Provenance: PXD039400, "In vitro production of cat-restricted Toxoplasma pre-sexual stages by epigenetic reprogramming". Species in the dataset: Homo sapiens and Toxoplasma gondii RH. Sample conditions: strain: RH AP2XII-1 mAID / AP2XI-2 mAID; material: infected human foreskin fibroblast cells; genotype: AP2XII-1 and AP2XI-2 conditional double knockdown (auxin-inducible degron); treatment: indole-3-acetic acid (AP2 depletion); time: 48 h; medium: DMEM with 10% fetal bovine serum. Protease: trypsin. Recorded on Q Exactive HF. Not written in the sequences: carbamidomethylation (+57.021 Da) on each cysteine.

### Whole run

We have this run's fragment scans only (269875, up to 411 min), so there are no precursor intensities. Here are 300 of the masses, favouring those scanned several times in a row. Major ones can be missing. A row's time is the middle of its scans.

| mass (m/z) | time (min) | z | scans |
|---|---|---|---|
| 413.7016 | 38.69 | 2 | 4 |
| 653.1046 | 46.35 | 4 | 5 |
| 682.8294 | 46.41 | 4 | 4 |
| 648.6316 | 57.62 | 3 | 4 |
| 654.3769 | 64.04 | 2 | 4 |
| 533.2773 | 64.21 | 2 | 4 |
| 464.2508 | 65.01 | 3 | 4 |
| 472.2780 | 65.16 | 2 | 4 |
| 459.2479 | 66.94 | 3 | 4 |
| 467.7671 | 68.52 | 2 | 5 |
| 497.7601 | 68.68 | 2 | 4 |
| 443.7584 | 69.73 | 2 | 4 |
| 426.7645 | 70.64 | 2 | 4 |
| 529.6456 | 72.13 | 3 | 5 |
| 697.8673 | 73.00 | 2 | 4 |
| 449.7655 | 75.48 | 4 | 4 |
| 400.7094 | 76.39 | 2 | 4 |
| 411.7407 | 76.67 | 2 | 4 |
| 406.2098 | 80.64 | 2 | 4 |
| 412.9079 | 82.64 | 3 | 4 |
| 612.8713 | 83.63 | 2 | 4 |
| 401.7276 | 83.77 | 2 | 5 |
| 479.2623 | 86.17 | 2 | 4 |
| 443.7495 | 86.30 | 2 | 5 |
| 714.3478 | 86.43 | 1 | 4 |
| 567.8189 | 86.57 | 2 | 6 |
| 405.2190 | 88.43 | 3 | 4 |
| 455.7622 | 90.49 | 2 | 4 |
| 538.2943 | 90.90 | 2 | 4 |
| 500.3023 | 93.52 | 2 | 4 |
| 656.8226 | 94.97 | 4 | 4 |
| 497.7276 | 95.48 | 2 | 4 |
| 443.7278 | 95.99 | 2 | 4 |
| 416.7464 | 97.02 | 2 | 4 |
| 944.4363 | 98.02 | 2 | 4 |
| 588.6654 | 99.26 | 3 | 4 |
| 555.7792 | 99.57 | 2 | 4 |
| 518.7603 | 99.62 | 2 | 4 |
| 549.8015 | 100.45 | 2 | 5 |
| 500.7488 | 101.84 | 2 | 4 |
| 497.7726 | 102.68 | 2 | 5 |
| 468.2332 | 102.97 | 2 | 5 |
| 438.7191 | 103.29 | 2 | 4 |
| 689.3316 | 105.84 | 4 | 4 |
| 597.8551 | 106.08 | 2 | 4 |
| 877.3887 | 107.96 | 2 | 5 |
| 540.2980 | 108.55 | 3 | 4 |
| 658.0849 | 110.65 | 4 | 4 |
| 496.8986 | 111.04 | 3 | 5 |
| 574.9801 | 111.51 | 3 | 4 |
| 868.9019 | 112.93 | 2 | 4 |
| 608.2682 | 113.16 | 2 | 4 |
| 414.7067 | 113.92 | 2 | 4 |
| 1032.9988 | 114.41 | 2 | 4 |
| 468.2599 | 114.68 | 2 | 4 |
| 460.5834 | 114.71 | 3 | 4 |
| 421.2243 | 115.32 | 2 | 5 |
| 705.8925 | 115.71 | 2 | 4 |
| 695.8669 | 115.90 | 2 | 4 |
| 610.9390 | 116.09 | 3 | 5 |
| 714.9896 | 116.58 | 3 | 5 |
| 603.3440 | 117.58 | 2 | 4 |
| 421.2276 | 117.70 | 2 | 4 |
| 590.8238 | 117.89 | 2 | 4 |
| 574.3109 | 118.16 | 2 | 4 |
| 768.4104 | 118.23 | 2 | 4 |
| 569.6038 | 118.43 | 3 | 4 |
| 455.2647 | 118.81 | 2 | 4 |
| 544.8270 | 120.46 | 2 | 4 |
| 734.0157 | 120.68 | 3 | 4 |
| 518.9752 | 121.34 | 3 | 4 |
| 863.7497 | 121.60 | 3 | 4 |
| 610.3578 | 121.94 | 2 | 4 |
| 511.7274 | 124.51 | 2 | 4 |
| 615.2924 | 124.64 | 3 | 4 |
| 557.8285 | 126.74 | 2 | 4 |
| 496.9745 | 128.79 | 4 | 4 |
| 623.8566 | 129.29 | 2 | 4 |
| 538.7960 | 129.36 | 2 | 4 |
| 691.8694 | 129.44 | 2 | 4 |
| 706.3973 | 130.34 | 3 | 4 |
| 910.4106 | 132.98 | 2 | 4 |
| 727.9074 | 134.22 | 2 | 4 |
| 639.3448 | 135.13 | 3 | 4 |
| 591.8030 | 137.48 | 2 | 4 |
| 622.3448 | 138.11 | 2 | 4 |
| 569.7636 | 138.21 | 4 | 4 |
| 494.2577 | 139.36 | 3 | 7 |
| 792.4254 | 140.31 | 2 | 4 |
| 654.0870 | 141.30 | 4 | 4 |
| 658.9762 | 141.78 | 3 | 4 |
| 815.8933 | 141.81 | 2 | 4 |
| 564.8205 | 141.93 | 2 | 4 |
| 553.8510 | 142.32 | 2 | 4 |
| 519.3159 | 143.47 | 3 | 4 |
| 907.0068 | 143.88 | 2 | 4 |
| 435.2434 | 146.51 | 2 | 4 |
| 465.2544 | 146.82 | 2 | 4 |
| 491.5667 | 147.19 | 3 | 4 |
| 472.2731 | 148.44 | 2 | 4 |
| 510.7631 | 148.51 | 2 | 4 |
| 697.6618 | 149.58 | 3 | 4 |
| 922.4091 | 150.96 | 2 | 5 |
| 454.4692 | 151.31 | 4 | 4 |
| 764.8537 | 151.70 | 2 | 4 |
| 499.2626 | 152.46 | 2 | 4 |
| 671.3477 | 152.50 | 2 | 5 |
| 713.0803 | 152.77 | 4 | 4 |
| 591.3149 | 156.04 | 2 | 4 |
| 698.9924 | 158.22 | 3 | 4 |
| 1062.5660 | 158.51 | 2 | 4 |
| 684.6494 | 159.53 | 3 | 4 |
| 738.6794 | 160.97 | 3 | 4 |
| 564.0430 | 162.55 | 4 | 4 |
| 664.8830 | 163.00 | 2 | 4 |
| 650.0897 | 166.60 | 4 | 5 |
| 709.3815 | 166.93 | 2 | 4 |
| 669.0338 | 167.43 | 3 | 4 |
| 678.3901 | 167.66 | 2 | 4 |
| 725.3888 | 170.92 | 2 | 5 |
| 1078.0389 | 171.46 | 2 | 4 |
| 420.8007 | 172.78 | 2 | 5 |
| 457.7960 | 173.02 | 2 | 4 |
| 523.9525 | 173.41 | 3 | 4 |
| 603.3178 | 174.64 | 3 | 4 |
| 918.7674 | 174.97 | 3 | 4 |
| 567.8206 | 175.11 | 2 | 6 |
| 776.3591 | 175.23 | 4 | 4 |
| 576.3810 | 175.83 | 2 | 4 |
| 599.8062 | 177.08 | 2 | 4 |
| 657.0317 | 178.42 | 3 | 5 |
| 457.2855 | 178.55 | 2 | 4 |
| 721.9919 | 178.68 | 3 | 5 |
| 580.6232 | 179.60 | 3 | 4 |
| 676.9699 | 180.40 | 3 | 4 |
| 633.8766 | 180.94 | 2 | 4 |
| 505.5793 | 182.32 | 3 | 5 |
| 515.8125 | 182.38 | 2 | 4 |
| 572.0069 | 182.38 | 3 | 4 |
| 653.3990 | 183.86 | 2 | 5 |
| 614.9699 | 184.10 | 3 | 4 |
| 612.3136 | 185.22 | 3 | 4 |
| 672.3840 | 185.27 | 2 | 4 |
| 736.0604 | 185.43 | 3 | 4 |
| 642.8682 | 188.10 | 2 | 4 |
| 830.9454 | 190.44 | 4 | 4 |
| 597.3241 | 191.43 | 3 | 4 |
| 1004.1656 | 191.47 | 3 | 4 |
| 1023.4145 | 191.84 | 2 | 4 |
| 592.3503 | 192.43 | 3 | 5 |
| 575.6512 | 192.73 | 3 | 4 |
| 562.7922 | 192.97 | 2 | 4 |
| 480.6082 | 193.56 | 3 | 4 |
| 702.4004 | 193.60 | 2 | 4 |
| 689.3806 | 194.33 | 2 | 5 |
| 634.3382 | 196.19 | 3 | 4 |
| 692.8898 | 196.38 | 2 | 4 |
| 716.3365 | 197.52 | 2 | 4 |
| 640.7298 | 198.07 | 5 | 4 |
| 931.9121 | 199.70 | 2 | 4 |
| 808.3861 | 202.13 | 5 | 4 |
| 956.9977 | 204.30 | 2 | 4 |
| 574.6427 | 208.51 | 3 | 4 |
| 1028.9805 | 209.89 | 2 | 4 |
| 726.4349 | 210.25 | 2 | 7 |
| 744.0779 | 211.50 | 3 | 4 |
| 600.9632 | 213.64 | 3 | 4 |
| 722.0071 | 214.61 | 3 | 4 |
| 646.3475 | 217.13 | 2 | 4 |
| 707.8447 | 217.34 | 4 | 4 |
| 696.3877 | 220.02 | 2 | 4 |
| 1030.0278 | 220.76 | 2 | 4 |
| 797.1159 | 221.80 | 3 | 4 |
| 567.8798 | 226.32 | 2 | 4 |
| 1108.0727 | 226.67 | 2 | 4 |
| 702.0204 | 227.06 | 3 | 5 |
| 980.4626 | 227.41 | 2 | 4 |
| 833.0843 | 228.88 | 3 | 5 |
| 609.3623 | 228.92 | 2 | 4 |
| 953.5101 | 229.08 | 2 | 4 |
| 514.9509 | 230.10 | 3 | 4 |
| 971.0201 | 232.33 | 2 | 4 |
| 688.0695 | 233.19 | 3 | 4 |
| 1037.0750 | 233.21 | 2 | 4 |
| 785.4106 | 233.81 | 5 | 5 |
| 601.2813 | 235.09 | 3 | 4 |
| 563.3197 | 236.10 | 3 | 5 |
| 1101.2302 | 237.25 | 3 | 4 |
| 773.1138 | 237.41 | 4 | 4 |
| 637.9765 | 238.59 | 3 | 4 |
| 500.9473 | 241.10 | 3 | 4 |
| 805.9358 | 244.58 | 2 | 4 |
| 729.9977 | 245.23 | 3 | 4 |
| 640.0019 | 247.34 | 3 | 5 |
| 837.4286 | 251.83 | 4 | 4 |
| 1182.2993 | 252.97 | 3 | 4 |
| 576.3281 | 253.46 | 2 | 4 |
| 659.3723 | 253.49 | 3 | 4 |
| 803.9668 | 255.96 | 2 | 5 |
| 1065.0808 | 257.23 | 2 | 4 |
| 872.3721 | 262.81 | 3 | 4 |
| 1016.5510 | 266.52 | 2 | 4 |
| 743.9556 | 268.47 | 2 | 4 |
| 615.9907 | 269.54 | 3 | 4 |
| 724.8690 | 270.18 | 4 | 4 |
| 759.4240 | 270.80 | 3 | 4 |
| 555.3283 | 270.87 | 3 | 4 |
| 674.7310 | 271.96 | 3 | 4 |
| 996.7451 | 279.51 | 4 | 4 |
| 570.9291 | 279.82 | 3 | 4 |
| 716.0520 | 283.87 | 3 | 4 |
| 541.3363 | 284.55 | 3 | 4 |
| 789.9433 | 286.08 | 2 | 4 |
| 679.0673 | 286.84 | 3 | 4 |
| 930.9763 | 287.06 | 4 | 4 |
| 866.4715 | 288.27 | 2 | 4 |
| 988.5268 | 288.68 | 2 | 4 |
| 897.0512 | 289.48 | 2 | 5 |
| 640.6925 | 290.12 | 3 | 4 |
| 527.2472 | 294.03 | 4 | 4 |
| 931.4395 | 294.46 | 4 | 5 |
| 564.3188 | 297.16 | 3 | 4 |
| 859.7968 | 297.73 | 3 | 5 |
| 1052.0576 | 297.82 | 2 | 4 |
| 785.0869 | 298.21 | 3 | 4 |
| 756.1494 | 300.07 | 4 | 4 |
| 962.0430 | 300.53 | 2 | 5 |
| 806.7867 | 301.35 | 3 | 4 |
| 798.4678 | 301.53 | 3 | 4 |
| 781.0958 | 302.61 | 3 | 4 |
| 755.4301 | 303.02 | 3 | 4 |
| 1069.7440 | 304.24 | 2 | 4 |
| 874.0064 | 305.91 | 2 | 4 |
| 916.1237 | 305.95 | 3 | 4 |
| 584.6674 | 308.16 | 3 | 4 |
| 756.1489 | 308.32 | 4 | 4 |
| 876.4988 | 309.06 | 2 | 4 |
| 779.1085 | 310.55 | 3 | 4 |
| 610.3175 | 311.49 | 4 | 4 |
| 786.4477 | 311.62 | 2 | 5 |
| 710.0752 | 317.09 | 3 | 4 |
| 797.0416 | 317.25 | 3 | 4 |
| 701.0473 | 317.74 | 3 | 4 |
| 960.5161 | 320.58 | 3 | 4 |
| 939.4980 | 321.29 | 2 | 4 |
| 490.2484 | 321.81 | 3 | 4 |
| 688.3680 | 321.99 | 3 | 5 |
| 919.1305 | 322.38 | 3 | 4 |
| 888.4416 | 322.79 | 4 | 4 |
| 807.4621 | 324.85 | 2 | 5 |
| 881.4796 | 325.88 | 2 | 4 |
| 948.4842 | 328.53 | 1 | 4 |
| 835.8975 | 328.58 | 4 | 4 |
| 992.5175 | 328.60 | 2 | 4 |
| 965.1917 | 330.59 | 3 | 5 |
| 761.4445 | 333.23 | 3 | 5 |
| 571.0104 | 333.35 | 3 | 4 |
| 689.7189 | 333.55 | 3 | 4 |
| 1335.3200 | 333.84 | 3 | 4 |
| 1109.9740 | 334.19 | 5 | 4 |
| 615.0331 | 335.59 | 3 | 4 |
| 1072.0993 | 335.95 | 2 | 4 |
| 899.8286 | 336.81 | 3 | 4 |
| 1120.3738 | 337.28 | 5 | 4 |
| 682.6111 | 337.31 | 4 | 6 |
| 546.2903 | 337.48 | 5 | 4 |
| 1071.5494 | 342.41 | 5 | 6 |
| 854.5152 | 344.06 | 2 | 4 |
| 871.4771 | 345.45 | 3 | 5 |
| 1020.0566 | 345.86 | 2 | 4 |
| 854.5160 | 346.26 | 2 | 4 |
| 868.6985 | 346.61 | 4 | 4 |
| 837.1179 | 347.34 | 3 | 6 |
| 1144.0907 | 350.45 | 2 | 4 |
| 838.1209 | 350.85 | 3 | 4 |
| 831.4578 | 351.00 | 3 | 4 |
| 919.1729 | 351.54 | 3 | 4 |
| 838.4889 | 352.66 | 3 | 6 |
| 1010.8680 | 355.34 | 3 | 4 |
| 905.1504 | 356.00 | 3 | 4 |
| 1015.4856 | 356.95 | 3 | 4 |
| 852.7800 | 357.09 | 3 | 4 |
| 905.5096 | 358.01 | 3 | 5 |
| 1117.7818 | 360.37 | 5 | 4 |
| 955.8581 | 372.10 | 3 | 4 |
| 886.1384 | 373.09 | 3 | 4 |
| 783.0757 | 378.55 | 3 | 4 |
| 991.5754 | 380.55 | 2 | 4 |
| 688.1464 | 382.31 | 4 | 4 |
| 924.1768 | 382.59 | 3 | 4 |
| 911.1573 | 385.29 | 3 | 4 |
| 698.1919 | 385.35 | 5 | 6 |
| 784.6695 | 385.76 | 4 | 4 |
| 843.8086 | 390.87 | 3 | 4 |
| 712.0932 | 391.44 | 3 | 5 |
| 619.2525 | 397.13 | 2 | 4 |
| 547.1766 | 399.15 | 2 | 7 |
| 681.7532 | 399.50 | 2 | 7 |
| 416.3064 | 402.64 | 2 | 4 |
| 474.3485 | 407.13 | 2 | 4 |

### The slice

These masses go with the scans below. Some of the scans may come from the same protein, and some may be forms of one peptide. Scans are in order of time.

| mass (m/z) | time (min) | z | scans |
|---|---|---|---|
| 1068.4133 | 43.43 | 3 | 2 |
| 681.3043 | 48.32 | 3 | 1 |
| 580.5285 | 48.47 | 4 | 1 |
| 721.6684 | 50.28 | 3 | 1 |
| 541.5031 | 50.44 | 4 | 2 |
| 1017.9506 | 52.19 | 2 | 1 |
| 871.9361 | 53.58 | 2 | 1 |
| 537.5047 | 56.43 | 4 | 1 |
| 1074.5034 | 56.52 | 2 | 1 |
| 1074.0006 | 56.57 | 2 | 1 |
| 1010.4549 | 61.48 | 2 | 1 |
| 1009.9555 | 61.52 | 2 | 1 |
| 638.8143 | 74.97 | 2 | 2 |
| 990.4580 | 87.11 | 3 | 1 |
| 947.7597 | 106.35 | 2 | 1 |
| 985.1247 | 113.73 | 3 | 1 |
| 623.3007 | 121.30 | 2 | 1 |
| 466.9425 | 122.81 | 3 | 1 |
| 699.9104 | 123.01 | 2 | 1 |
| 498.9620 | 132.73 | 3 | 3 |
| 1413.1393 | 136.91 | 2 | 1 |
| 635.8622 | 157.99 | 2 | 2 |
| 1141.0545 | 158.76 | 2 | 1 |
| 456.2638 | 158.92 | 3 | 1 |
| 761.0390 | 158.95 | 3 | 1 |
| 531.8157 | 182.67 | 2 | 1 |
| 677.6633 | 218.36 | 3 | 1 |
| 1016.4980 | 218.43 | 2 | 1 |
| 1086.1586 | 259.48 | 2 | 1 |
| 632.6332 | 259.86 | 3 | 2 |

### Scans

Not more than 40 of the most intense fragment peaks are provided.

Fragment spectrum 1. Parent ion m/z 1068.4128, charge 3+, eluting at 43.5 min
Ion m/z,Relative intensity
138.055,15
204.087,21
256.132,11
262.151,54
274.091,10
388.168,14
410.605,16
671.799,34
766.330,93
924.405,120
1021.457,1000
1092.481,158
Ions assigned: none
ID: unidentified

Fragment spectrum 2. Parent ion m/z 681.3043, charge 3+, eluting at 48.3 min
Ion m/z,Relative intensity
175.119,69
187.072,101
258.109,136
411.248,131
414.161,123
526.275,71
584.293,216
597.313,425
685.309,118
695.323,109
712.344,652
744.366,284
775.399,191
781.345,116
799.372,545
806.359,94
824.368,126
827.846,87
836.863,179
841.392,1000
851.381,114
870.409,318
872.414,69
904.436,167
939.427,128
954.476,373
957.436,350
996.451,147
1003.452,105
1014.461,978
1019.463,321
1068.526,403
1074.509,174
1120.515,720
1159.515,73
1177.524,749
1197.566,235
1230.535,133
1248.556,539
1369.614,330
Ions assigned: 175.12: y1 | 258.11: b2 | 414.16: b4-H2O | 685.31: y11++ | 806.36: y6-H2O | 824.37: y6 | 1369.61: y11
ID: EQSSQLM(+15.99)SVDPQCIM(+15.99)TR
Confidence: 0.90

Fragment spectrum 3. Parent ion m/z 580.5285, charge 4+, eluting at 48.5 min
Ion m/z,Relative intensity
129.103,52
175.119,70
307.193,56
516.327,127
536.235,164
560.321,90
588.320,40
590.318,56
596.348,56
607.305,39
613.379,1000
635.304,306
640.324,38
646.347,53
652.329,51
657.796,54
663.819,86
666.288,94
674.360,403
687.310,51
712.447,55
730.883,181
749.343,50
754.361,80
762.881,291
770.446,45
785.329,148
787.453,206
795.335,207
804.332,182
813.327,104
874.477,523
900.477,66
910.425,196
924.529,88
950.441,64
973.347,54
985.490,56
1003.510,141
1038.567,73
Ions assigned: 175.12: y1 | 307.19: y5++ | 516.33: y4 | 536.24: b4 | 596.35: y5-NH3 | 607.31: a5 | 613.38: y5 | 635.30: b5 | 666.29: b11++ | 712.45: y6 | 730.88: y13-CH4SO++ | 762.88: y13++ | 795.34: b6 | 804.33: b13++ | 924.53: y8-CH4SO | 1038.57: y9-CH4SO
ID: KYEDVCPTSHNM(+15.99)EVPNVKR
Confidence: 0.90

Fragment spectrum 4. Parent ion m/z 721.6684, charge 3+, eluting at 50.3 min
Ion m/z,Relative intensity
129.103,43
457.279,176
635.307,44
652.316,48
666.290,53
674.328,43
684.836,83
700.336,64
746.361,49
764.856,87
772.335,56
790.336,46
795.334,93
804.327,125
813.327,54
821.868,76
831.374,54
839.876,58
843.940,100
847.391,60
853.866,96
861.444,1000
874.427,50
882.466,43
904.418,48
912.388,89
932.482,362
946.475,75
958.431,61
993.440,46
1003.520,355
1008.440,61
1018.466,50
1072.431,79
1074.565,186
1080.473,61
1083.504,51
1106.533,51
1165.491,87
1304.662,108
Against scan 3, the neutral mass is about 156.10 Da lighter. Shared peaks include scan 3's b5, b6, b11++ and b13++. Moved by the same mass, divided by the ion's charge: that scan's y5 to 457.28 (y4 here), y13++ to 684.84 (y12++ here).
Ions assigned: 129.10: y1-H2O | 457.28: y4 | 635.31: b5 | 666.29: b11++ | 684.84: y12++ | 700.34: precursor-CH4SO+++ | 764.86: y13++ | 795.33: b6 | 804.33: b13++ | 853.87: b14++ | 946.48: y8 | 993.44: b8 | 1080.47: b9 | 1304.66: y12-CH4SO
ID: KYEDVCPTSHNM(+15.99)EVPNVK
Confidence: 0.90

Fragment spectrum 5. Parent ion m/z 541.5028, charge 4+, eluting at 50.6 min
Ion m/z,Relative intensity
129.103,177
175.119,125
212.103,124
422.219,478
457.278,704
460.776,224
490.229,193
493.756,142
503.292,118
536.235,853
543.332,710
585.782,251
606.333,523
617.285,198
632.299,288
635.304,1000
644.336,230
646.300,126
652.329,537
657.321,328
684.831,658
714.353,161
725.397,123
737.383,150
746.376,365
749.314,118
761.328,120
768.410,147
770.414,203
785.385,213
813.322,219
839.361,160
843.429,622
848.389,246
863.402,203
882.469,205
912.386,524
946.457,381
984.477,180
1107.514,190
Same neutral mass as scan 4, in a different charge state and at about the same time. The peaks in common include scan 4's b5, y4 and y12++.
Ions assigned: 129.10: y1-H2O | 457.28: y4 | 536.24: b4 | 585.78: y10++ | 635.30: b5 | 684.83: y12++ | 882.47: y8-CH4SO
ID: KYEDVCPTSHNM(+15.99)EVPNVK
Confidence: 0.90

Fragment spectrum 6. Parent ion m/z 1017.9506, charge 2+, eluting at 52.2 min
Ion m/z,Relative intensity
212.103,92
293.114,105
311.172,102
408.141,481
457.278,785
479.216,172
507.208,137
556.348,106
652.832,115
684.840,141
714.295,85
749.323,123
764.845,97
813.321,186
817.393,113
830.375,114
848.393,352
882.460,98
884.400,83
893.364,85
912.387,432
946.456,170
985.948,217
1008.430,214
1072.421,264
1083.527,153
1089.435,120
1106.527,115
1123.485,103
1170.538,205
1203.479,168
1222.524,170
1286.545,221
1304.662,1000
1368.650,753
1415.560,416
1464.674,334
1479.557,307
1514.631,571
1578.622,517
Compared with scan 5, the neutral mass is about 128.10 Da lighter. Recurring here: scan 5's y4 and y12++. Moved by the same mass: scan 5's b4 to 408.14 (b3 here), b5 to 507.21 (b4 here).
Ions assigned: 212.10: internal PN | 293.11: b2 | 311.17: internal VPN | 408.14: b3 | 457.28: y4 | 479.22: a4 | 507.21: b4 | 556.35: y5 | 652.83: y12-CH4SO++ | 684.84: y12++ | 764.85: y13++ | 946.46: y8 | 985.95: precursor-CH4SO++ | 1083.53: y9 | 1089.44: b9 | 1203.48: b10 | 1304.66: y12-CH4SO | 1368.65: y12 | 1415.56: b12-CH4SO | 1479.56: b12 | 1514.63: b13-CH4SO | 1578.62: b13
ID: YEDVCPTSHNM(+15.99)EVPNVK
Confidence: 0.99

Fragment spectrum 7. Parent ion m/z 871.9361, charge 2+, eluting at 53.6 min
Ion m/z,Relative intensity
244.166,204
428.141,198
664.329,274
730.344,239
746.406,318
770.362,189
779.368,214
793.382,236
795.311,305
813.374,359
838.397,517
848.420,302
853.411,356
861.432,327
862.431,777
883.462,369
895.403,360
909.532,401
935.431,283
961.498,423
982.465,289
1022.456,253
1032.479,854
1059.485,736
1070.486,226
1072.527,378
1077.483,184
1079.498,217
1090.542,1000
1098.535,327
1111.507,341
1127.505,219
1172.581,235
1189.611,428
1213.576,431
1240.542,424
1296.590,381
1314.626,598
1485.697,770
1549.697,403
Ions assigned: 244.17: y2 | 746.41: y8 | 770.36: y15-H2O++ | 779.37: y15++ | 862.43: precursor-H2O++ | 883.46: y9 | 1079.50: b10-H2O | 1098.54: y11 | 1213.58: y12 | 1314.63: y13
ID: LAGWTDNTHTATAGTPK as its M+1 isotope
Confidence: 0.90

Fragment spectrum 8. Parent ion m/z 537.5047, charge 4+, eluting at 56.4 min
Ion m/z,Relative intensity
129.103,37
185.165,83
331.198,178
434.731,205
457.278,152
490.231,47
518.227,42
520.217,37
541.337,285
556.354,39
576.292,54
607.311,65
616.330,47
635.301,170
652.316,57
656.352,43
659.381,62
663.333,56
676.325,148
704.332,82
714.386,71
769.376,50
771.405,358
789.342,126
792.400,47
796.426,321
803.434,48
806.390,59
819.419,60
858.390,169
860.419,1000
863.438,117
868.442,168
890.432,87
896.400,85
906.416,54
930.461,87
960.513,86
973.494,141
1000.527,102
Compared with scan 4, this peptide measures about 15.99 Da lighter. The peaks in common include scan 4's b5 and y4. Moved by the same mass: scan 4's y8 to 930.46.
Ions assigned: 129.10: y1-H2O | 457.28: y4 | 518.23: b4-H2O | 556.35: y5 | 607.31: a5 | 635.30: b5 | 806.39: y14++ | 930.46: y8
ID: KYEDVCPTSHNMEVPNVK
Confidence: 0.90

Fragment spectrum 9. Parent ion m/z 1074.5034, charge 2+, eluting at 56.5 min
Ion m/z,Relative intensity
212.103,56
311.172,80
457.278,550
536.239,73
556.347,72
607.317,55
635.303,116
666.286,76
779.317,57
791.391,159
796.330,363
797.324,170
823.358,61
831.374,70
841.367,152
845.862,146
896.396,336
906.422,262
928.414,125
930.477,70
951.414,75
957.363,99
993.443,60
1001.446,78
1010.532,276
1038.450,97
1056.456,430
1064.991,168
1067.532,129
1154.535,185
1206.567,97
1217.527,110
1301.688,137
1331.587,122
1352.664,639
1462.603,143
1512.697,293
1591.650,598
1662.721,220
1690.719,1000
Ions assigned: 212.10: internal PN | 311.17: internal VPN | 457.28: y4 | 536.24: b4 | 556.35: y5 | 635.30: b5 | 666.29: b11++ | 796.33: b13++ | 845.86: b14++ | 928.41: y16++ | 930.48: y8 | 951.41: b16++ | 993.44: b8 | 1001.45: y17-NH3++ | 1064.99: precursor-H2O++ | 1067.53: y9 | 1217.53: b10 | 1331.59: b11 | 1352.66: y12 | 1462.60: b12 | 1512.70: y13 | 1591.65: b13 | 1662.72: a14 | 1690.72: b14
ID: KYEDVCPTSHNMEVPNVK as its M+1 isotope
Confidence: 0.99

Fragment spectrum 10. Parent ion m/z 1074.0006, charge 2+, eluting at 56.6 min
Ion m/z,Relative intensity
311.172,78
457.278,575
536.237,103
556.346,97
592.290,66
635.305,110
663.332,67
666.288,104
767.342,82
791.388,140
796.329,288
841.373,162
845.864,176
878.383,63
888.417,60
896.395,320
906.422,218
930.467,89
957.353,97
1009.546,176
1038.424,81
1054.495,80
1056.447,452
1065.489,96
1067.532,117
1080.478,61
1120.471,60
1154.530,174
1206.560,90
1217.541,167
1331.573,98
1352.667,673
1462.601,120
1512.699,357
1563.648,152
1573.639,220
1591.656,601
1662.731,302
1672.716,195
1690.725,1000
The same neutral mass as scan 8, in a different charge state and at about the same time. The peaks in common include that scan's b5, y4, y5 and y8.
Ions assigned: 311.17: internal VPN | 457.28: y4 | 536.24: b4 | 556.35: y5 | 635.31: b5 | 666.29: b11++ | 796.33: b13++ | 845.86: b14++ | 930.47: y8 | 1065.49: precursor-NH3++ | 1067.53: y9 | 1080.48: b9 | 1331.57: b11 | 1352.67: y12 | 1462.60: b12 | 1512.70: y13 | 1573.64: b13-H2O | 1591.66: b13 | 1662.73: a14 | 1672.72: b14-H2O | 1690.73: b14
ID: KYEDVCPTSHNMEVPNVK
Confidence: 0.99

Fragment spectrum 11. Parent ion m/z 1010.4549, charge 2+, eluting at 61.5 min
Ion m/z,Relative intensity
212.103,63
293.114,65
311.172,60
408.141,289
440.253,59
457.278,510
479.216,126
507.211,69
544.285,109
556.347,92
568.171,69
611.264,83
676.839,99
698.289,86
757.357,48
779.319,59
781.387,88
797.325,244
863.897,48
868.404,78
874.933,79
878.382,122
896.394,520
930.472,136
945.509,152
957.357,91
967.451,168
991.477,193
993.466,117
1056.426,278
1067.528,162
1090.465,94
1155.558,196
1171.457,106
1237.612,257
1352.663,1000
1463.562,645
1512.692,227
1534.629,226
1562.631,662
Ions assigned: 212.10: internal PN | 293.11: b2 | 311.17: internal VPN | 408.14: b3 | 440.25: y4-NH3 | 457.28: y4 | 479.22: a4 | 507.21: b4 | 556.35: y5 | 676.84: y12++ | 863.90: y15++ | 930.47: y8 | 1067.53: y9 | 1237.61: y11-H2O | 1352.66: y12 | 1463.56: b12 | 1512.69: y13 | 1534.63: a13 | 1562.63: b13
ID: YEDVCPTSHNMEVPNVK as its M+1 isotope
Confidence: 0.99

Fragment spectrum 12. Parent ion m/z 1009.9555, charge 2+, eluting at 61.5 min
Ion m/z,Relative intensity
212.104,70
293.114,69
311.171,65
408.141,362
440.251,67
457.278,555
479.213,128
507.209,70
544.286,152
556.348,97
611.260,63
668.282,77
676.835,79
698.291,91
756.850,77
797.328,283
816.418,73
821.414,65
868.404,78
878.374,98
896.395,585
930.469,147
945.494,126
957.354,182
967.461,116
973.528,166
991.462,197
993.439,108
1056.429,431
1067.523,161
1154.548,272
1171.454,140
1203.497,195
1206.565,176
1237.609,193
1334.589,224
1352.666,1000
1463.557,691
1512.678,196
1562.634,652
Against scan 6, the neutral mass is about 15.99 Da lighter. The peaks in common include that scan's b2, b3, b4, y4 and y5. Shifted by that mass: scan 6's b12 to 1463.56, b13 to 1562.63, y8 to 930.47, y9 to 1067.52, y12 to 1352.67.
Ions assigned: 212.10: internal PN | 293.11: b2 | 311.17: internal VPN | 408.14: b3 | 440.25: y4-NH3 | 457.28: y4 | 479.21: a4 | 507.21: b4 | 556.35: y5 | 668.28: internal PTSHNM | 676.84: y12++ | 756.85: y13++ | 816.42: y7 | 878.37: b15-H2O++ | 930.47: y8 | 1067.52: y9 | 1154.55: y10 | 1237.61: y11-H2O | 1352.67: y12 | 1463.56: b12 | 1512.68: y13 | 1562.63: b13
ID: YEDVCPTSHNMEVPNVK
Confidence: 0.99

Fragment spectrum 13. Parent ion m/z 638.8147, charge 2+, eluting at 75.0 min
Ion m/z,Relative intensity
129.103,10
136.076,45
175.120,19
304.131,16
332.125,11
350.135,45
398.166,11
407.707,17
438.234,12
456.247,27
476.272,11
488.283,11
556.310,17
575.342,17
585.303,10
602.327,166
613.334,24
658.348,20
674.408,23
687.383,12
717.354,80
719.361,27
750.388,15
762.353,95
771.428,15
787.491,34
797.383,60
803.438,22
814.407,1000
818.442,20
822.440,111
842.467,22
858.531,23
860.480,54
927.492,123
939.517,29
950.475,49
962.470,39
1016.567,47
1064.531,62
Ions assigned: 136.08: immonium Y | 175.12: y1 | 332.13: b3-H2O | 350.14: b3 | 398.17: internal PDNA | 407.71: y7++ | 488.28: y4 | 585.30: y5-NH3 | 602.33: y5 | 717.35: y6 | 797.38: y7-NH3 | 814.41: y7 | 927.49: y8
ID: EGYLPDNALER
Confidence: 0.99

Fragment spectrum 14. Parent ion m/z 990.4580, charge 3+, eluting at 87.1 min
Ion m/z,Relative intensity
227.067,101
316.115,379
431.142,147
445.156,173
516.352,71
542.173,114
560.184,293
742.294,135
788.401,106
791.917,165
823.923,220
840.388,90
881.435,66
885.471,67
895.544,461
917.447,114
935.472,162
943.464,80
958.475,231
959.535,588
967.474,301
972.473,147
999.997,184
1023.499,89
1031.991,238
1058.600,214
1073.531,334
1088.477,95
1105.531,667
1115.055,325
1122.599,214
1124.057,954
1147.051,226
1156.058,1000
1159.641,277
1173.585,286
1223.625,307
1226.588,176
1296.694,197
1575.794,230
Ions assigned: 227.07: b2-H2O | 316.12: b3 | 431.14: internal DAED | 445.16: b4 | 516.35: y5 | 542.17: b5-H2O | 560.18: b5 | 742.29: b7-H2O | 788.40: y15++ | 791.92: y16-CH4SO++ | 823.92: y16++ | 881.44: y17++ | 935.47: y19-CH4SO++ | 958.48: y19-H2O++ | 959.54: y9 | 967.47: y19++ | 1000.00: y20-CH4SO++ | 1031.99: y20++ | 1058.60: y10-CH4SO | 1073.53: y21-CH4SO++ | 1105.53: y21++ | 1122.60: y10 | 1124.06: y22-CH4SO++ | 1147.05: y22-H2O++ | 1156.06: y22++ | 1159.64: y11-CH4SO | 1575.79: y15
ID: (+42.01)-SDAEDVTFETADAGASHTYPM(+15.99)QAGAIKK
Confidence: 0.99

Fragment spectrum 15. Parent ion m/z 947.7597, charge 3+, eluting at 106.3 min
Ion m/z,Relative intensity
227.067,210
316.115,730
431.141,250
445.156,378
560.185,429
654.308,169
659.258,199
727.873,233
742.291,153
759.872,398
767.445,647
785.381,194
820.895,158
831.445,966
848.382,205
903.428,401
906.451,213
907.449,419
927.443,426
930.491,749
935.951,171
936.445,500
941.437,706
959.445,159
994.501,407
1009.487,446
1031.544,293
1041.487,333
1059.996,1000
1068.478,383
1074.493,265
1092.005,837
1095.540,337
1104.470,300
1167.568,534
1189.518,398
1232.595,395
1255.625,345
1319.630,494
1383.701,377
Compared with scan 14, the neutral mass is about 128.09 Da lighter. Shared peaks include that scan's b3, b4 and b5. Moved by the same mass, divided by the ion's charge: that scan's y9 to 831.45 (y8 here), y10 to 994.50 (y9 here), y16++ to 759.87 (y15++ here), y19++ to 903.43 (y18++ here), y21++ to 1041.49 (y20++ here).
Ions assigned: 227.07: b2-H2O | 316.12: b3 | 431.14: internal DAED | 445.16: b4 | 560.19: b5 | 659.26: b6 | 727.87: y15-CH4SO++ | 742.29: b7-H2O | 759.87: y15++ | 767.45: y8-CH4SO | 831.45: y8 | 903.43: y18++ | 959.45: y19-NH3++ | 994.50: y9 | 1009.49: y20-CH4SO++ | 1041.49: y20++ | 1092.01: y21++ | 1095.54: y10 | 1232.60: y11 | 1319.63: y12 | 1383.70: y14-CH4SO
ID: (+42.01)-SDAEDVTFETADAGASHTYPM(+15.99)QAGAIK
Confidence: 0.90

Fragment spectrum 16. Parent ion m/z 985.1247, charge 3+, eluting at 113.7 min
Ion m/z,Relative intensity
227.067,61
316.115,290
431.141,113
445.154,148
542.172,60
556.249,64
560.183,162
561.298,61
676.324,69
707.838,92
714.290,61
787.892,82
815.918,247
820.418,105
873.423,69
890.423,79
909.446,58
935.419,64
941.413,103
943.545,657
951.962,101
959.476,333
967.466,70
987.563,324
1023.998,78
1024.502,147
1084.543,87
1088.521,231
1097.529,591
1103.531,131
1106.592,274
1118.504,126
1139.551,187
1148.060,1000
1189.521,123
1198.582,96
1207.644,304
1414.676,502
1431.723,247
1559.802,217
Against scan 14, this peptide measures about 16.00 Da lighter. The peaks in common include that scan's b3, b4 and b5. Moved by the same mass, divided by the ion's charge: scan 14's y9 to 943.55, y10 to 1106.59, y15 to 1559.80, y16++ to 815.92, y17++ to 873.42.
Ions assigned: 227.07: b2-H2O | 316.12: b3 | 431.14: internal DAED | 445.15: b4 | 542.17: b5-H2O | 556.25: internal PMQAGA | 560.18: b5 | 815.92: y16++ | 873.42: y17++ | 943.55: y9 | 959.48: y19++ | 1024.00: y20++ | 1024.50: y20++ M+1 | 1088.52: y21-H2O++ | 1097.53: y21++ | 1106.59: y10 | 1139.55: y22-NH3++ | 1148.06: y22++ | 1207.64: y11 | 1431.72: y13 | 1559.80: y15
ID: (+42.01)-SDAEDVTFETADAGASHTYPMQAGAIKK
Confidence: 0.99

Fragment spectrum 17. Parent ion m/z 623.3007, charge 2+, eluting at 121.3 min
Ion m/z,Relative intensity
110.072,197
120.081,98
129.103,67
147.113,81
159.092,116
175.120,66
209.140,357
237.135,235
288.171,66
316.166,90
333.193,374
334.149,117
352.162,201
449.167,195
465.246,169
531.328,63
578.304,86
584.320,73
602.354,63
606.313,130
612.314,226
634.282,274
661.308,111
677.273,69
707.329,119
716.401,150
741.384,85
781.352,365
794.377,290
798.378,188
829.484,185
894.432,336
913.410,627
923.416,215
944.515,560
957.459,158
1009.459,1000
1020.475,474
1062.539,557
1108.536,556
Ions assigned: 110.07: immonium H | 120.08: immonium F | 129.10: y1-H2O | 147.11: y1 | 159.09: immonium W | 209.14: a2 | 237.14: b2 | 316.17: y2-NH3 | 333.19: y2 | 334.15: b3-H2O | 352.16: b3 | 449.17: internal FGED | 465.25: b4 | 584.32: a5 | 612.31: b5 | 634.28: y5 | 781.35: y6 | 798.38: b7 | 894.43: y7 | 913.41: b8 | 1009.46: y8 | 1108.54: y9
ID: HVDLFGEDWK
Confidence: 0.99

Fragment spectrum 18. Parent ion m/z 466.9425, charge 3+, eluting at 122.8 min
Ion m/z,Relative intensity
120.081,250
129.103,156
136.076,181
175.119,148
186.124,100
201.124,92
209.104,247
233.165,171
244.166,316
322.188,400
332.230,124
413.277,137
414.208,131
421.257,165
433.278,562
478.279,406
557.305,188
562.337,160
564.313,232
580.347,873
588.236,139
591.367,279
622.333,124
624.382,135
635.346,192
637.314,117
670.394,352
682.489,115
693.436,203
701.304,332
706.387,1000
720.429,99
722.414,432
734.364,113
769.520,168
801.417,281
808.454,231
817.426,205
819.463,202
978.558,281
Ions assigned: 120.08: immonium F | 129.10: y1-H2O | 186.12: internal GK | 209.10: b2 | 322.19: b3 | 332.23: y3 | 421.26: b4 | 433.28: y4 | 478.28: b5 | 562.34: y5-H2O | 580.35: y5 | 591.37: b6 | 693.44: y6 | 706.39: b7 | 808.45: y7 | 978.56: y9
ID: AHIVGLDIFTGKK
Confidence: 0.99

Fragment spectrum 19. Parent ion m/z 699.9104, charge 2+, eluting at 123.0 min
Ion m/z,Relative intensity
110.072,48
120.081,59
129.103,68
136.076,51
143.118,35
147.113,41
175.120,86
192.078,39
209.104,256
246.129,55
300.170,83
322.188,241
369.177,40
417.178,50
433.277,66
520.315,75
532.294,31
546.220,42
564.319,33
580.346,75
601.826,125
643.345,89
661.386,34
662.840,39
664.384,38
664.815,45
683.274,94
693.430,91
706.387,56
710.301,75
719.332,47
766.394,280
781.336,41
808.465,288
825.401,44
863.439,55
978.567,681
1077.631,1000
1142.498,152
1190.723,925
The same neutral mass as scan 18, at another charge and at about the same time. Recurring here: scan 18's b2, b3, b7, y4, y5, y6, y7 and y9.
Ions assigned: 110.07: immonium H | 120.08: immonium F | 129.10: y1-H2O | 147.11: y1 | 209.10: b2 | 322.19: b3 | 433.28: y4 | 580.35: y5 | 664.38: y12++ | 693.43: y6 | 706.39: b7 | 808.47: y7 | 978.57: y9 | 1077.63: y10 | 1190.72: y11
ID: AHIVGLDIFTGKK
Confidence: 0.99

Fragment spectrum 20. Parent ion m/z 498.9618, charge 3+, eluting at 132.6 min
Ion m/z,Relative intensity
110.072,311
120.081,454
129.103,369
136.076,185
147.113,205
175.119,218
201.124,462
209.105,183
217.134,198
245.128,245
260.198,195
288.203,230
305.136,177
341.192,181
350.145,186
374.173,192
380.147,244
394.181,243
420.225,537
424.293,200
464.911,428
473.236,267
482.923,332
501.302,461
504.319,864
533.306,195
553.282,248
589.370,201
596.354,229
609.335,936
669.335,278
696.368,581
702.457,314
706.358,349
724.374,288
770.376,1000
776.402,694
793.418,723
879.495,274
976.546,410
Ions assigned: 110.07: immonium H | 120.08: immonium F | 129.10: y1-H2O | 147.11: y1 | 260.20: y2 | 350.15: internal PDH | 609.34: y5 | 696.37: y6 | 702.46: b6 | 776.40: y7-NH3 | 793.42: y7
ID: KLLISFPSPDHIK
Confidence: 0.90
Probable co-eluting peptide: HANAKPFEVPFLK, charge 3, m/z 499.95; its peaks: 209.11: b2 | 394.18: b4 | 504.32: y4 | 879.50: y7 | 976.55: y8

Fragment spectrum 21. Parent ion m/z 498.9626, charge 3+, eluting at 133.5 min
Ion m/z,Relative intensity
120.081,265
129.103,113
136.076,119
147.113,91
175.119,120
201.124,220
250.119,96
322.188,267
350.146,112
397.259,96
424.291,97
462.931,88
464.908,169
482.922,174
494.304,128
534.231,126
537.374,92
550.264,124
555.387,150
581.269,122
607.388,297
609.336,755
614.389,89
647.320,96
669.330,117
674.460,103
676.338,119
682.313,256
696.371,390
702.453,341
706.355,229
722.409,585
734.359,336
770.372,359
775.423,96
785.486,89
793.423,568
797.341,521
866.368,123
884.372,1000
The same precursor as scan 20. Shared peaks include that scan's b6, y1, y5, y6 and y7.
Ions assigned: 120.08: immonium F | 129.10: y1-H2O | 147.11: y1 | 350.15: internal PDH | 397.26: y3 | 534.23: internal PSPDH | 537.37: b5-H2O | 555.39: b5 | 609.34: y5 | 647.32: internal PSPDHI | 674.46: a6 | 696.37: y6 | 702.45: b6 | 793.42: y7
ID: KLLISFPSPDHIK
Confidence: 0.99

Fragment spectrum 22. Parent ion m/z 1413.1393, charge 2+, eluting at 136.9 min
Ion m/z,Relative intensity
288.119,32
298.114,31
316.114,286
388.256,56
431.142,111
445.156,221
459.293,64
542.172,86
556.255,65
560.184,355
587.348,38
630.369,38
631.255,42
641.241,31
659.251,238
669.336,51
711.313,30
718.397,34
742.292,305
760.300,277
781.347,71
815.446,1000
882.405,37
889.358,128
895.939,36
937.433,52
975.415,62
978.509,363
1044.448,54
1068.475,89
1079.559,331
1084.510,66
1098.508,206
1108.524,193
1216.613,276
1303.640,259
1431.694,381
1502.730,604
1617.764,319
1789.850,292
Against scan 15, the neutral mass is about 15.99 Da lighter. Shared peaks include that scan's b3, b4, b5 and b6. Shifted by that mass: that scan's y8 to 815.45, y9 to 978.51, y10 to 1079.56, y11 to 1216.61, y12 to 1303.64.
Ions assigned: 288.12: a3 | 316.11: b3 | 388.26: y4 | 431.14: internal DAED | 445.16: b4 | 459.29: y5 | 542.17: b5-H2O | 556.26: internal PMQAGA | 560.18: b5 | 587.35: y6 | 631.26: a6 | 641.24: b6-H2O | 659.25: b6 | 718.40: y7 | 742.29: b7-H2O | 760.30: b7 | 815.45: y8 | 889.36: b8-H2O | 978.51: y9 | 1079.56: y10 | 1216.61: y11 | 1303.64: y12 | 1431.69: y14 | 1502.73: y15 | 1617.76: y16 | 1789.85: y18
ID: (+42.01)-SDAEDVTFETADAGASHTYPMQAGAIK
Confidence: 0.99

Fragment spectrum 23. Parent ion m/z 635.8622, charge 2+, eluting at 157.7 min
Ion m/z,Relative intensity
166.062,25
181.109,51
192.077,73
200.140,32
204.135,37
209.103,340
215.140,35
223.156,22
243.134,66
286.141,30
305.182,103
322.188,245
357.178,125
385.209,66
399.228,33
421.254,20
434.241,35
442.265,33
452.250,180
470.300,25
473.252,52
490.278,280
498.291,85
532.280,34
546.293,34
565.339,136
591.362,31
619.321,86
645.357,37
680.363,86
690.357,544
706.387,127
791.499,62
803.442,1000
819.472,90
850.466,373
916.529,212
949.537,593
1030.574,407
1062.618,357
Relative to scan 18, the neutral mass is about 128.10 Da lighter. The peaks in common include scan 18's b2, b3, b4, b6 and b7. Shifted by that mass: scan 18's y3 to 204.14 (y2 here), y4 to 305.18 (y3 here), y5 to 452.25 (y4 here), y6 to 565.34 (y5 here), y7 to 680.36 (y6 here).
Ions assigned: 181.11: a2 | 204.14: y2 | 209.10: b2 | 286.14: internal GLD | 305.18: y3 | 322.19: b3 | 385.21: internal VGLD | 421.25: b4 | 434.24: y4-H2O | 452.25: y4 | 565.34: y5 | 591.36: b6 | 680.36: y6 | 706.39: b7 | 819.47: b8 | 850.47: y8 | 949.54: y9 | 1062.62: y10
ID: AHIVGLDIFTGK
Confidence: 0.99
Probable co-eluting peptide: LENILAEPFAR, charge 2, m/z 636.85; its peaks: 243.13: b2 | 357.18: b3 | 490.28: y4 | 619.32: y5 | 690.36: y6 | 803.44: y7 | 916.53: y8 | 1030.57: y9

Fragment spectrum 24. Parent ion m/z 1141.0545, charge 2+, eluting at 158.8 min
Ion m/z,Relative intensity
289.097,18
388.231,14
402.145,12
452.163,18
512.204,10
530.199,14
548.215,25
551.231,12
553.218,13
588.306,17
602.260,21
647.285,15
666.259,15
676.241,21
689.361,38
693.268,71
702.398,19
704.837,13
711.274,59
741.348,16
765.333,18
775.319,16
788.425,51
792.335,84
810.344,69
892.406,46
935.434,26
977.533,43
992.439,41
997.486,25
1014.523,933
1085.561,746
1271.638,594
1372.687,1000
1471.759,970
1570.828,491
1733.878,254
Ions assigned: 289.10: internal CQ | 388.23: y3 | 402.15: b4-H2O | 452.16: internal CQY | 530.20: b5-H2O | 548.22: b5 | 551.23: internal CQYV | 588.31: y5 | 689.36: y6 | 693.27: b6-H2O | 711.27: b6 | 788.43: y7 | 792.34: b7-H2O | 810.34: b7 | 992.44: b9-H2O | 997.49: y9-NH3 | 1014.52: y9 | 1085.56: y10 | 1271.64: y11 | 1372.69: y12 | 1471.76: y13 | 1570.83: y14 | 1733.88: y15
ID: TGTCQYVVTWAPEVTAENVR
Confidence: 0.99

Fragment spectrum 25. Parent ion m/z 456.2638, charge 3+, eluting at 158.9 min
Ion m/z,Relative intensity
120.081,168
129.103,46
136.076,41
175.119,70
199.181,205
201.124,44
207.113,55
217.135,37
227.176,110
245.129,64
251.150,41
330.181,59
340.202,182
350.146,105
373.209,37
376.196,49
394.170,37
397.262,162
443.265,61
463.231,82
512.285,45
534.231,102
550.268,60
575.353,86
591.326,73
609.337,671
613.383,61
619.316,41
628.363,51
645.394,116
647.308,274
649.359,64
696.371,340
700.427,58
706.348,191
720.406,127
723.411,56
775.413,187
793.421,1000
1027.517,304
Against scan 20, this peptide measures about 128.09 Da lighter. Shared peaks include scan 20's y5, y6 and y7.
Ions assigned: 120.08: immonium F | 129.10: y1-H2O | 199.18: a2 | 201.12: internal IS | 217.14: internal FP-CO | 227.18: b2 | 245.13: internal FP | 251.15: internal HI | 350.15: internal PDH | 397.26: y3 | 463.23: internal PDHI | 512.29: y4 | 534.23: internal PSPDH | 591.33: y5-H2O | 609.34: y5 | 696.37: y6 | 775.41: y7-H2O | 793.42: y7 | 1027.52: y9
ID: LLISFPSPDHIK
Confidence: 0.99

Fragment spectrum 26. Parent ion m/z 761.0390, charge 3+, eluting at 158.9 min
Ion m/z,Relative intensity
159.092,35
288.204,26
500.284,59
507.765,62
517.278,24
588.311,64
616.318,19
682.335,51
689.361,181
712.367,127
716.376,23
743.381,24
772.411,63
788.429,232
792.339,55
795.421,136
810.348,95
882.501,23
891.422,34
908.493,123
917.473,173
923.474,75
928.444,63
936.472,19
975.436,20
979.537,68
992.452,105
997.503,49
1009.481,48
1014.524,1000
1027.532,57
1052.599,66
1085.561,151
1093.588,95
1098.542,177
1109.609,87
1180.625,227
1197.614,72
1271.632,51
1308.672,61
The same neutral mass as scan 24, in a different charge state and at about the same time. The peaks in common include scan 24's b7, y5, y6, y7, y9, y10 and y11.
Ions assigned: 159.09: immonium W | 507.77: y9++ | 517.28: y4 | 588.31: y5 | 689.36: y6 | 788.43: y7 | 792.34: b7-H2O | 810.35: b7 | 917.47: y8 | 992.45: b9-H2O | 997.50: y9-NH3 | 1014.52: y9 | 1085.56: y10 | 1271.63: y11
ID: TGTCQYVVTWAPEVTAENVR
Confidence: 0.90

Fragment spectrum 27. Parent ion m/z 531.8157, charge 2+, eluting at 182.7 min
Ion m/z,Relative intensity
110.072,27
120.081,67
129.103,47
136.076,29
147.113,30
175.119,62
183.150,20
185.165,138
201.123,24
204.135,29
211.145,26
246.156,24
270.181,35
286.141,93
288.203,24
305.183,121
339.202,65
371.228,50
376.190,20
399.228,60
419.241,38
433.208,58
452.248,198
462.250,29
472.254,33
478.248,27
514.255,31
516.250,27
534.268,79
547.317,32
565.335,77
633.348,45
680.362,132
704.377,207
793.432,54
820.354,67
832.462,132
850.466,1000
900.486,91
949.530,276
Against scan 23, this peptide measures about 208.09 Da lighter. Recurring here: scan 23's y2, y3, y4, y5, y6, y8 and y9.
Ions assigned: 120.08: immonium F | 129.10: y1-H2O | 147.11: y1 | 185.17: a2 | 204.14: y2 | 270.18: b3 | 286.14: internal GLD | 305.18: y3 | 376.19: internal DIF | 452.25: y4 | 547.32: y5-H2O | 565.34: y5 | 680.36: y6 | 793.43: y7 | 832.46: y8-H2O | 850.47: y8 | 949.53: y9
ID: IVGLDIFTGK
Confidence: 0.75
Also possible: LVGIDIFTGK [0.25]
These differ only by I and L, which have the same mass.

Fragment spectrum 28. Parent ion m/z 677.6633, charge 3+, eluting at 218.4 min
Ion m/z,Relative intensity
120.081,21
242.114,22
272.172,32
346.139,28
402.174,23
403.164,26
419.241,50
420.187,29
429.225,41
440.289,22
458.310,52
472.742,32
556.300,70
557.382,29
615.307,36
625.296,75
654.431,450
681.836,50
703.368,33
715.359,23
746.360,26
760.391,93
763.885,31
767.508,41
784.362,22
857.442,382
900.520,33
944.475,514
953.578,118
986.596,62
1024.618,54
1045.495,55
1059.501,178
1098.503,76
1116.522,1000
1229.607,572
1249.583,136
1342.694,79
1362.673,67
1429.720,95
Ions assigned: 120.08: immonium F | 242.11: internal GPS | 272.17: y2 | 419.24: y3 | 429.23: y7++ | 472.74: y8++ | 556.30: y4 | 615.31: y11++ | 703.37: y5 | 715.36: y13++ | 760.39: y6 | 763.89: y14++ | 784.36: b9-H2O | 857.44: y7 | 944.48: y8 | 1059.50: y9 | 1098.50: y10-H2O | 1116.52: y10 | 1229.61: y11 | 1342.69: y12 | 1429.72: y13
ID: GADGFGPSLLGDSPGFHFPR
Confidence: 0.99
Probable co-eluting peptide: KTFSHELSDFGLESTAGEIPVVAIR, charge 4, m/z 676.61; its peaks: 458.31: y4 | 654.43: y6 | 953.58: y9 | 1024.62: y10 | 1045.50: b9 | 1249.58: b11 | 1362.67: b12

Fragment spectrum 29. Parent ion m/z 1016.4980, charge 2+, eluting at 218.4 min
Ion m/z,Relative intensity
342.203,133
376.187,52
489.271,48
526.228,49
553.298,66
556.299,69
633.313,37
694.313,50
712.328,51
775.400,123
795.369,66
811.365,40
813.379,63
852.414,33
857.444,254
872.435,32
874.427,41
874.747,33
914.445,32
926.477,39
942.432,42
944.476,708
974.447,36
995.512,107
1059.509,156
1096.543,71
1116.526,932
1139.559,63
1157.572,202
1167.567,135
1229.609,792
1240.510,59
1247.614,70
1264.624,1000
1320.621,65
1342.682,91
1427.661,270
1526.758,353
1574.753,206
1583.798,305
Ions assigned: 556.30: y4 | 857.44: y7 | 944.48: y8 | 1059.51: y9 | 1116.53: y10 | 1229.61: y11 | 1342.68: y12 | 1583.80: y15
ID: GADGFGPSLLGDSPGFHFPR as its M+1 isotope
Confidence: 0.90

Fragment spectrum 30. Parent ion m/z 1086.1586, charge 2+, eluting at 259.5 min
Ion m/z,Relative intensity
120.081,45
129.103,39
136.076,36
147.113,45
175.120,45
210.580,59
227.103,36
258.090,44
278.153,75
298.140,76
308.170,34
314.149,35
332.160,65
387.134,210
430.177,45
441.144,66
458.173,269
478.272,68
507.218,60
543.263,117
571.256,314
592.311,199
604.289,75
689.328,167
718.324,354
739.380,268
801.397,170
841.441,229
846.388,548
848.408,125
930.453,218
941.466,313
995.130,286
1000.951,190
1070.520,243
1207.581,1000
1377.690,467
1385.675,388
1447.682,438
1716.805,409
Ions assigned: none
ID: no confident match

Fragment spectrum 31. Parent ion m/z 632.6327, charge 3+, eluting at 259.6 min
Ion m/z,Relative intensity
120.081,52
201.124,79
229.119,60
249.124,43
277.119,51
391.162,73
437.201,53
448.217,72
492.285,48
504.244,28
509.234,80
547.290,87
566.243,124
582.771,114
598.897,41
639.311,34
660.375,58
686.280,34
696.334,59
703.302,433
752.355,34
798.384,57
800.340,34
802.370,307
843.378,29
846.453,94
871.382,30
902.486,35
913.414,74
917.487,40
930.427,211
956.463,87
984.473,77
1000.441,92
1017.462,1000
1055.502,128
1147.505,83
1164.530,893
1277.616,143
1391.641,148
Ions assigned: 120.08: immonium F | 201.12: a2 | 229.12: b2 | 249.12: internal EF-CO | 277.12: internal EF | 391.16: internal FEN | 437.20: y3 | 504.24: internal FENL | 509.23: y8++ | 566.24: y4 | 582.77: y9++ | 639.31: y10++ | 686.28: y5-NH3 | 696.33: y11++ | 703.30: y5 | 802.37: y6 | 930.43: y7 | 1000.44: y8-NH3 | 1017.46: y8 | 1147.51: y9-NH3 | 1164.53: y9 | 1277.62: y10
ID: VEFENLFSQVHEMMR
Confidence: 0.99

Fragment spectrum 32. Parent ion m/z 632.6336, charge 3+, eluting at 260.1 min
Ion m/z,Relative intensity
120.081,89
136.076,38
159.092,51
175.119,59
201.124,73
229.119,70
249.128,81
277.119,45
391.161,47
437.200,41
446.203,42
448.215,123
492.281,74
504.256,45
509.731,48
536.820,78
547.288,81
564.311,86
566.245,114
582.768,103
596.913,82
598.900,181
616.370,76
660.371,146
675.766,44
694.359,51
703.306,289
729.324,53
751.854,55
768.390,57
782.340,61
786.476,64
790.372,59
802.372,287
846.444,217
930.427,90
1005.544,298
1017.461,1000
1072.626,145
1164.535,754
Same precursor as scan 31. Recurring here: scan 31's y3, y4, y5, y6, y7, y8, y9 and y9++.
Ions assigned: 120.08: immonium F | 175.12: y1 | 201.12: a2 | 229.12: b2 | 277.12: internal EF | 391.16: internal FEN | 437.20: y3 | 566.25: y4 | 582.77: y9++ | 703.31: y5 | 751.85: y12-H2O++ | 802.37: y6 | 930.43: y7 | 1017.46: y8 | 1164.54: y9
ID: VEFENLFSQVHEMMR
Confidence: 0.99

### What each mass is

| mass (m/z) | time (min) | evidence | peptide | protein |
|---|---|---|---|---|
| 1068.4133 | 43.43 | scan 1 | not assigned | - |
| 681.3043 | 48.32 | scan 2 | EQSSQLM(+15.99)SVDPQCIM(+15.99)TR | B10 |
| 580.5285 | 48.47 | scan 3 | KYEDVCPTSHNM(+15.99)EVPNVKR | Eukaryotic translation initiation factor 5A (A0A0F7V824) |
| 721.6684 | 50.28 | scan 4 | KYEDVCPTSHNM(+15.99)EVPNVK | Eukaryotic translation initiation factor 5A (A0A0F7V824) |
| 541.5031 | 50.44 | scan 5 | KYEDVCPTSHNM(+15.99)EVPNVK | Eukaryotic translation initiation factor 5A (A0A0F7V824) |
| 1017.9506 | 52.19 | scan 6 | YEDVCPTSHNM(+15.99)EVPNVK | Eukaryotic translation initiation factor 5A (A0A0F7V824) |
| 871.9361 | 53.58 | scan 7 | LAGWTDNTHTATAGTPK as its M+1 isotope | B10 |
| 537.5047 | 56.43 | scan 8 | KYEDVCPTSHNMEVPNVK | Eukaryotic translation initiation factor 5A (A0A0F7V824) |
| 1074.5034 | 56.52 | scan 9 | KYEDVCPTSHNMEVPNVK as its M+1 isotope | Eukaryotic translation initiation factor 5A (A0A0F7V824) |
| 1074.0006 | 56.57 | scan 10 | KYEDVCPTSHNMEVPNVK | Eukaryotic translation initiation factor 5A (A0A0F7V824) |
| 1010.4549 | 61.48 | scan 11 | YEDVCPTSHNMEVPNVK as its M+1 isotope | Eukaryotic translation initiation factor 5A (A0A0F7V824) |
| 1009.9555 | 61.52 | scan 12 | YEDVCPTSHNMEVPNVK | Eukaryotic translation initiation factor 5A (A0A0F7V824) |
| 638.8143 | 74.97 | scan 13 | EGYLPDNALER | B10 |
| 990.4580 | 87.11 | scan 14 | (+42.01)-SDAEDVTFETADAGASHTYPM(+15.99)QAGAIKK | Eukaryotic translation initiation factor 5A (A0A0F7V824) |
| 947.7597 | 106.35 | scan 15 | (+42.01)-SDAEDVTFETADAGASHTYPM(+15.99)QAGAIK | Eukaryotic translation initiation factor 5A (A0A0F7V824) |
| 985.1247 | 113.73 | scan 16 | (+42.01)-SDAEDVTFETADAGASHTYPMQAGAIKK | Eukaryotic translation initiation factor 5A (A0A0F7V824) |
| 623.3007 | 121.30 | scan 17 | HVDLFGEDWK | B10 |
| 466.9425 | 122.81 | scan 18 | AHIVGLDIFTGKK | Eukaryotic translation initiation factor 5A (A0A0F7V824) |
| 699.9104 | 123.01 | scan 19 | AHIVGLDIFTGKK | Eukaryotic translation initiation factor 5A (A0A0F7V824) |
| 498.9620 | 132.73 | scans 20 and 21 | KLLISFPSPDHIK | B10 |
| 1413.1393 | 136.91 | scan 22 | (+42.01)-SDAEDVTFETADAGASHTYPMQAGAIK | Eukaryotic translation initiation factor 5A (A0A0F7V824) |
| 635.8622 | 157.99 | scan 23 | AHIVGLDIFTGK | Eukaryotic translation initiation factor 5A (A0A0F7V824) |
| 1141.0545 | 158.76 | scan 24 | TGTCQYVVTWAPEVTAENVR | B10 |
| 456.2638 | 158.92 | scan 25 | LLISFPSPDHIK | B10 |
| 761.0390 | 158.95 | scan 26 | TGTCQYVVTWAPEVTAENVR | B10 |
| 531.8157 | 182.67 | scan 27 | IVGLDIFTGK (I or L uncertain) | Eukaryotic translation initiation factor 5A (A0A0F7V824) (or a close relative) |
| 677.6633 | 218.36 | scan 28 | GADGFGPSLLGDSPGFHFPR | B10 |
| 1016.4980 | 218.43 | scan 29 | GADGFGPSLLGDSPGFHFPR as its M+1 isotope | B10 |
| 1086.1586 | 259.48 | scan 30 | not assigned | - |
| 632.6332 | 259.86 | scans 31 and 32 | VEFENLFSQVHEMMR | B10 |

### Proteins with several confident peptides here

- Scans 2, 7, 13, 17, 20, 21, 24, 25, 26, 28, 29, 31 and 32: 9 peptides of B10 protein, 40 kDa protein (B10, O44027, Toxoplasma gondii). These scans cover residues 61-70, 83-97, 103-122, 135-154, 189-205, 212-241 and 246-256 of its 318 residues.
- Scans 3, 4, 5, 6, 8, 9, 10, 11, 12, 14, 15, 16, 18, 19, 22, 23 and 27: 8 peptides of Eukaryotic translation initiation factor 5A (BN1205_000540, A0A0F7V824, Toxoplasma gondii). These scans cover residues 2-29 and 58-88 of its 161 residues. 1 of the peptides could also come from a close relative.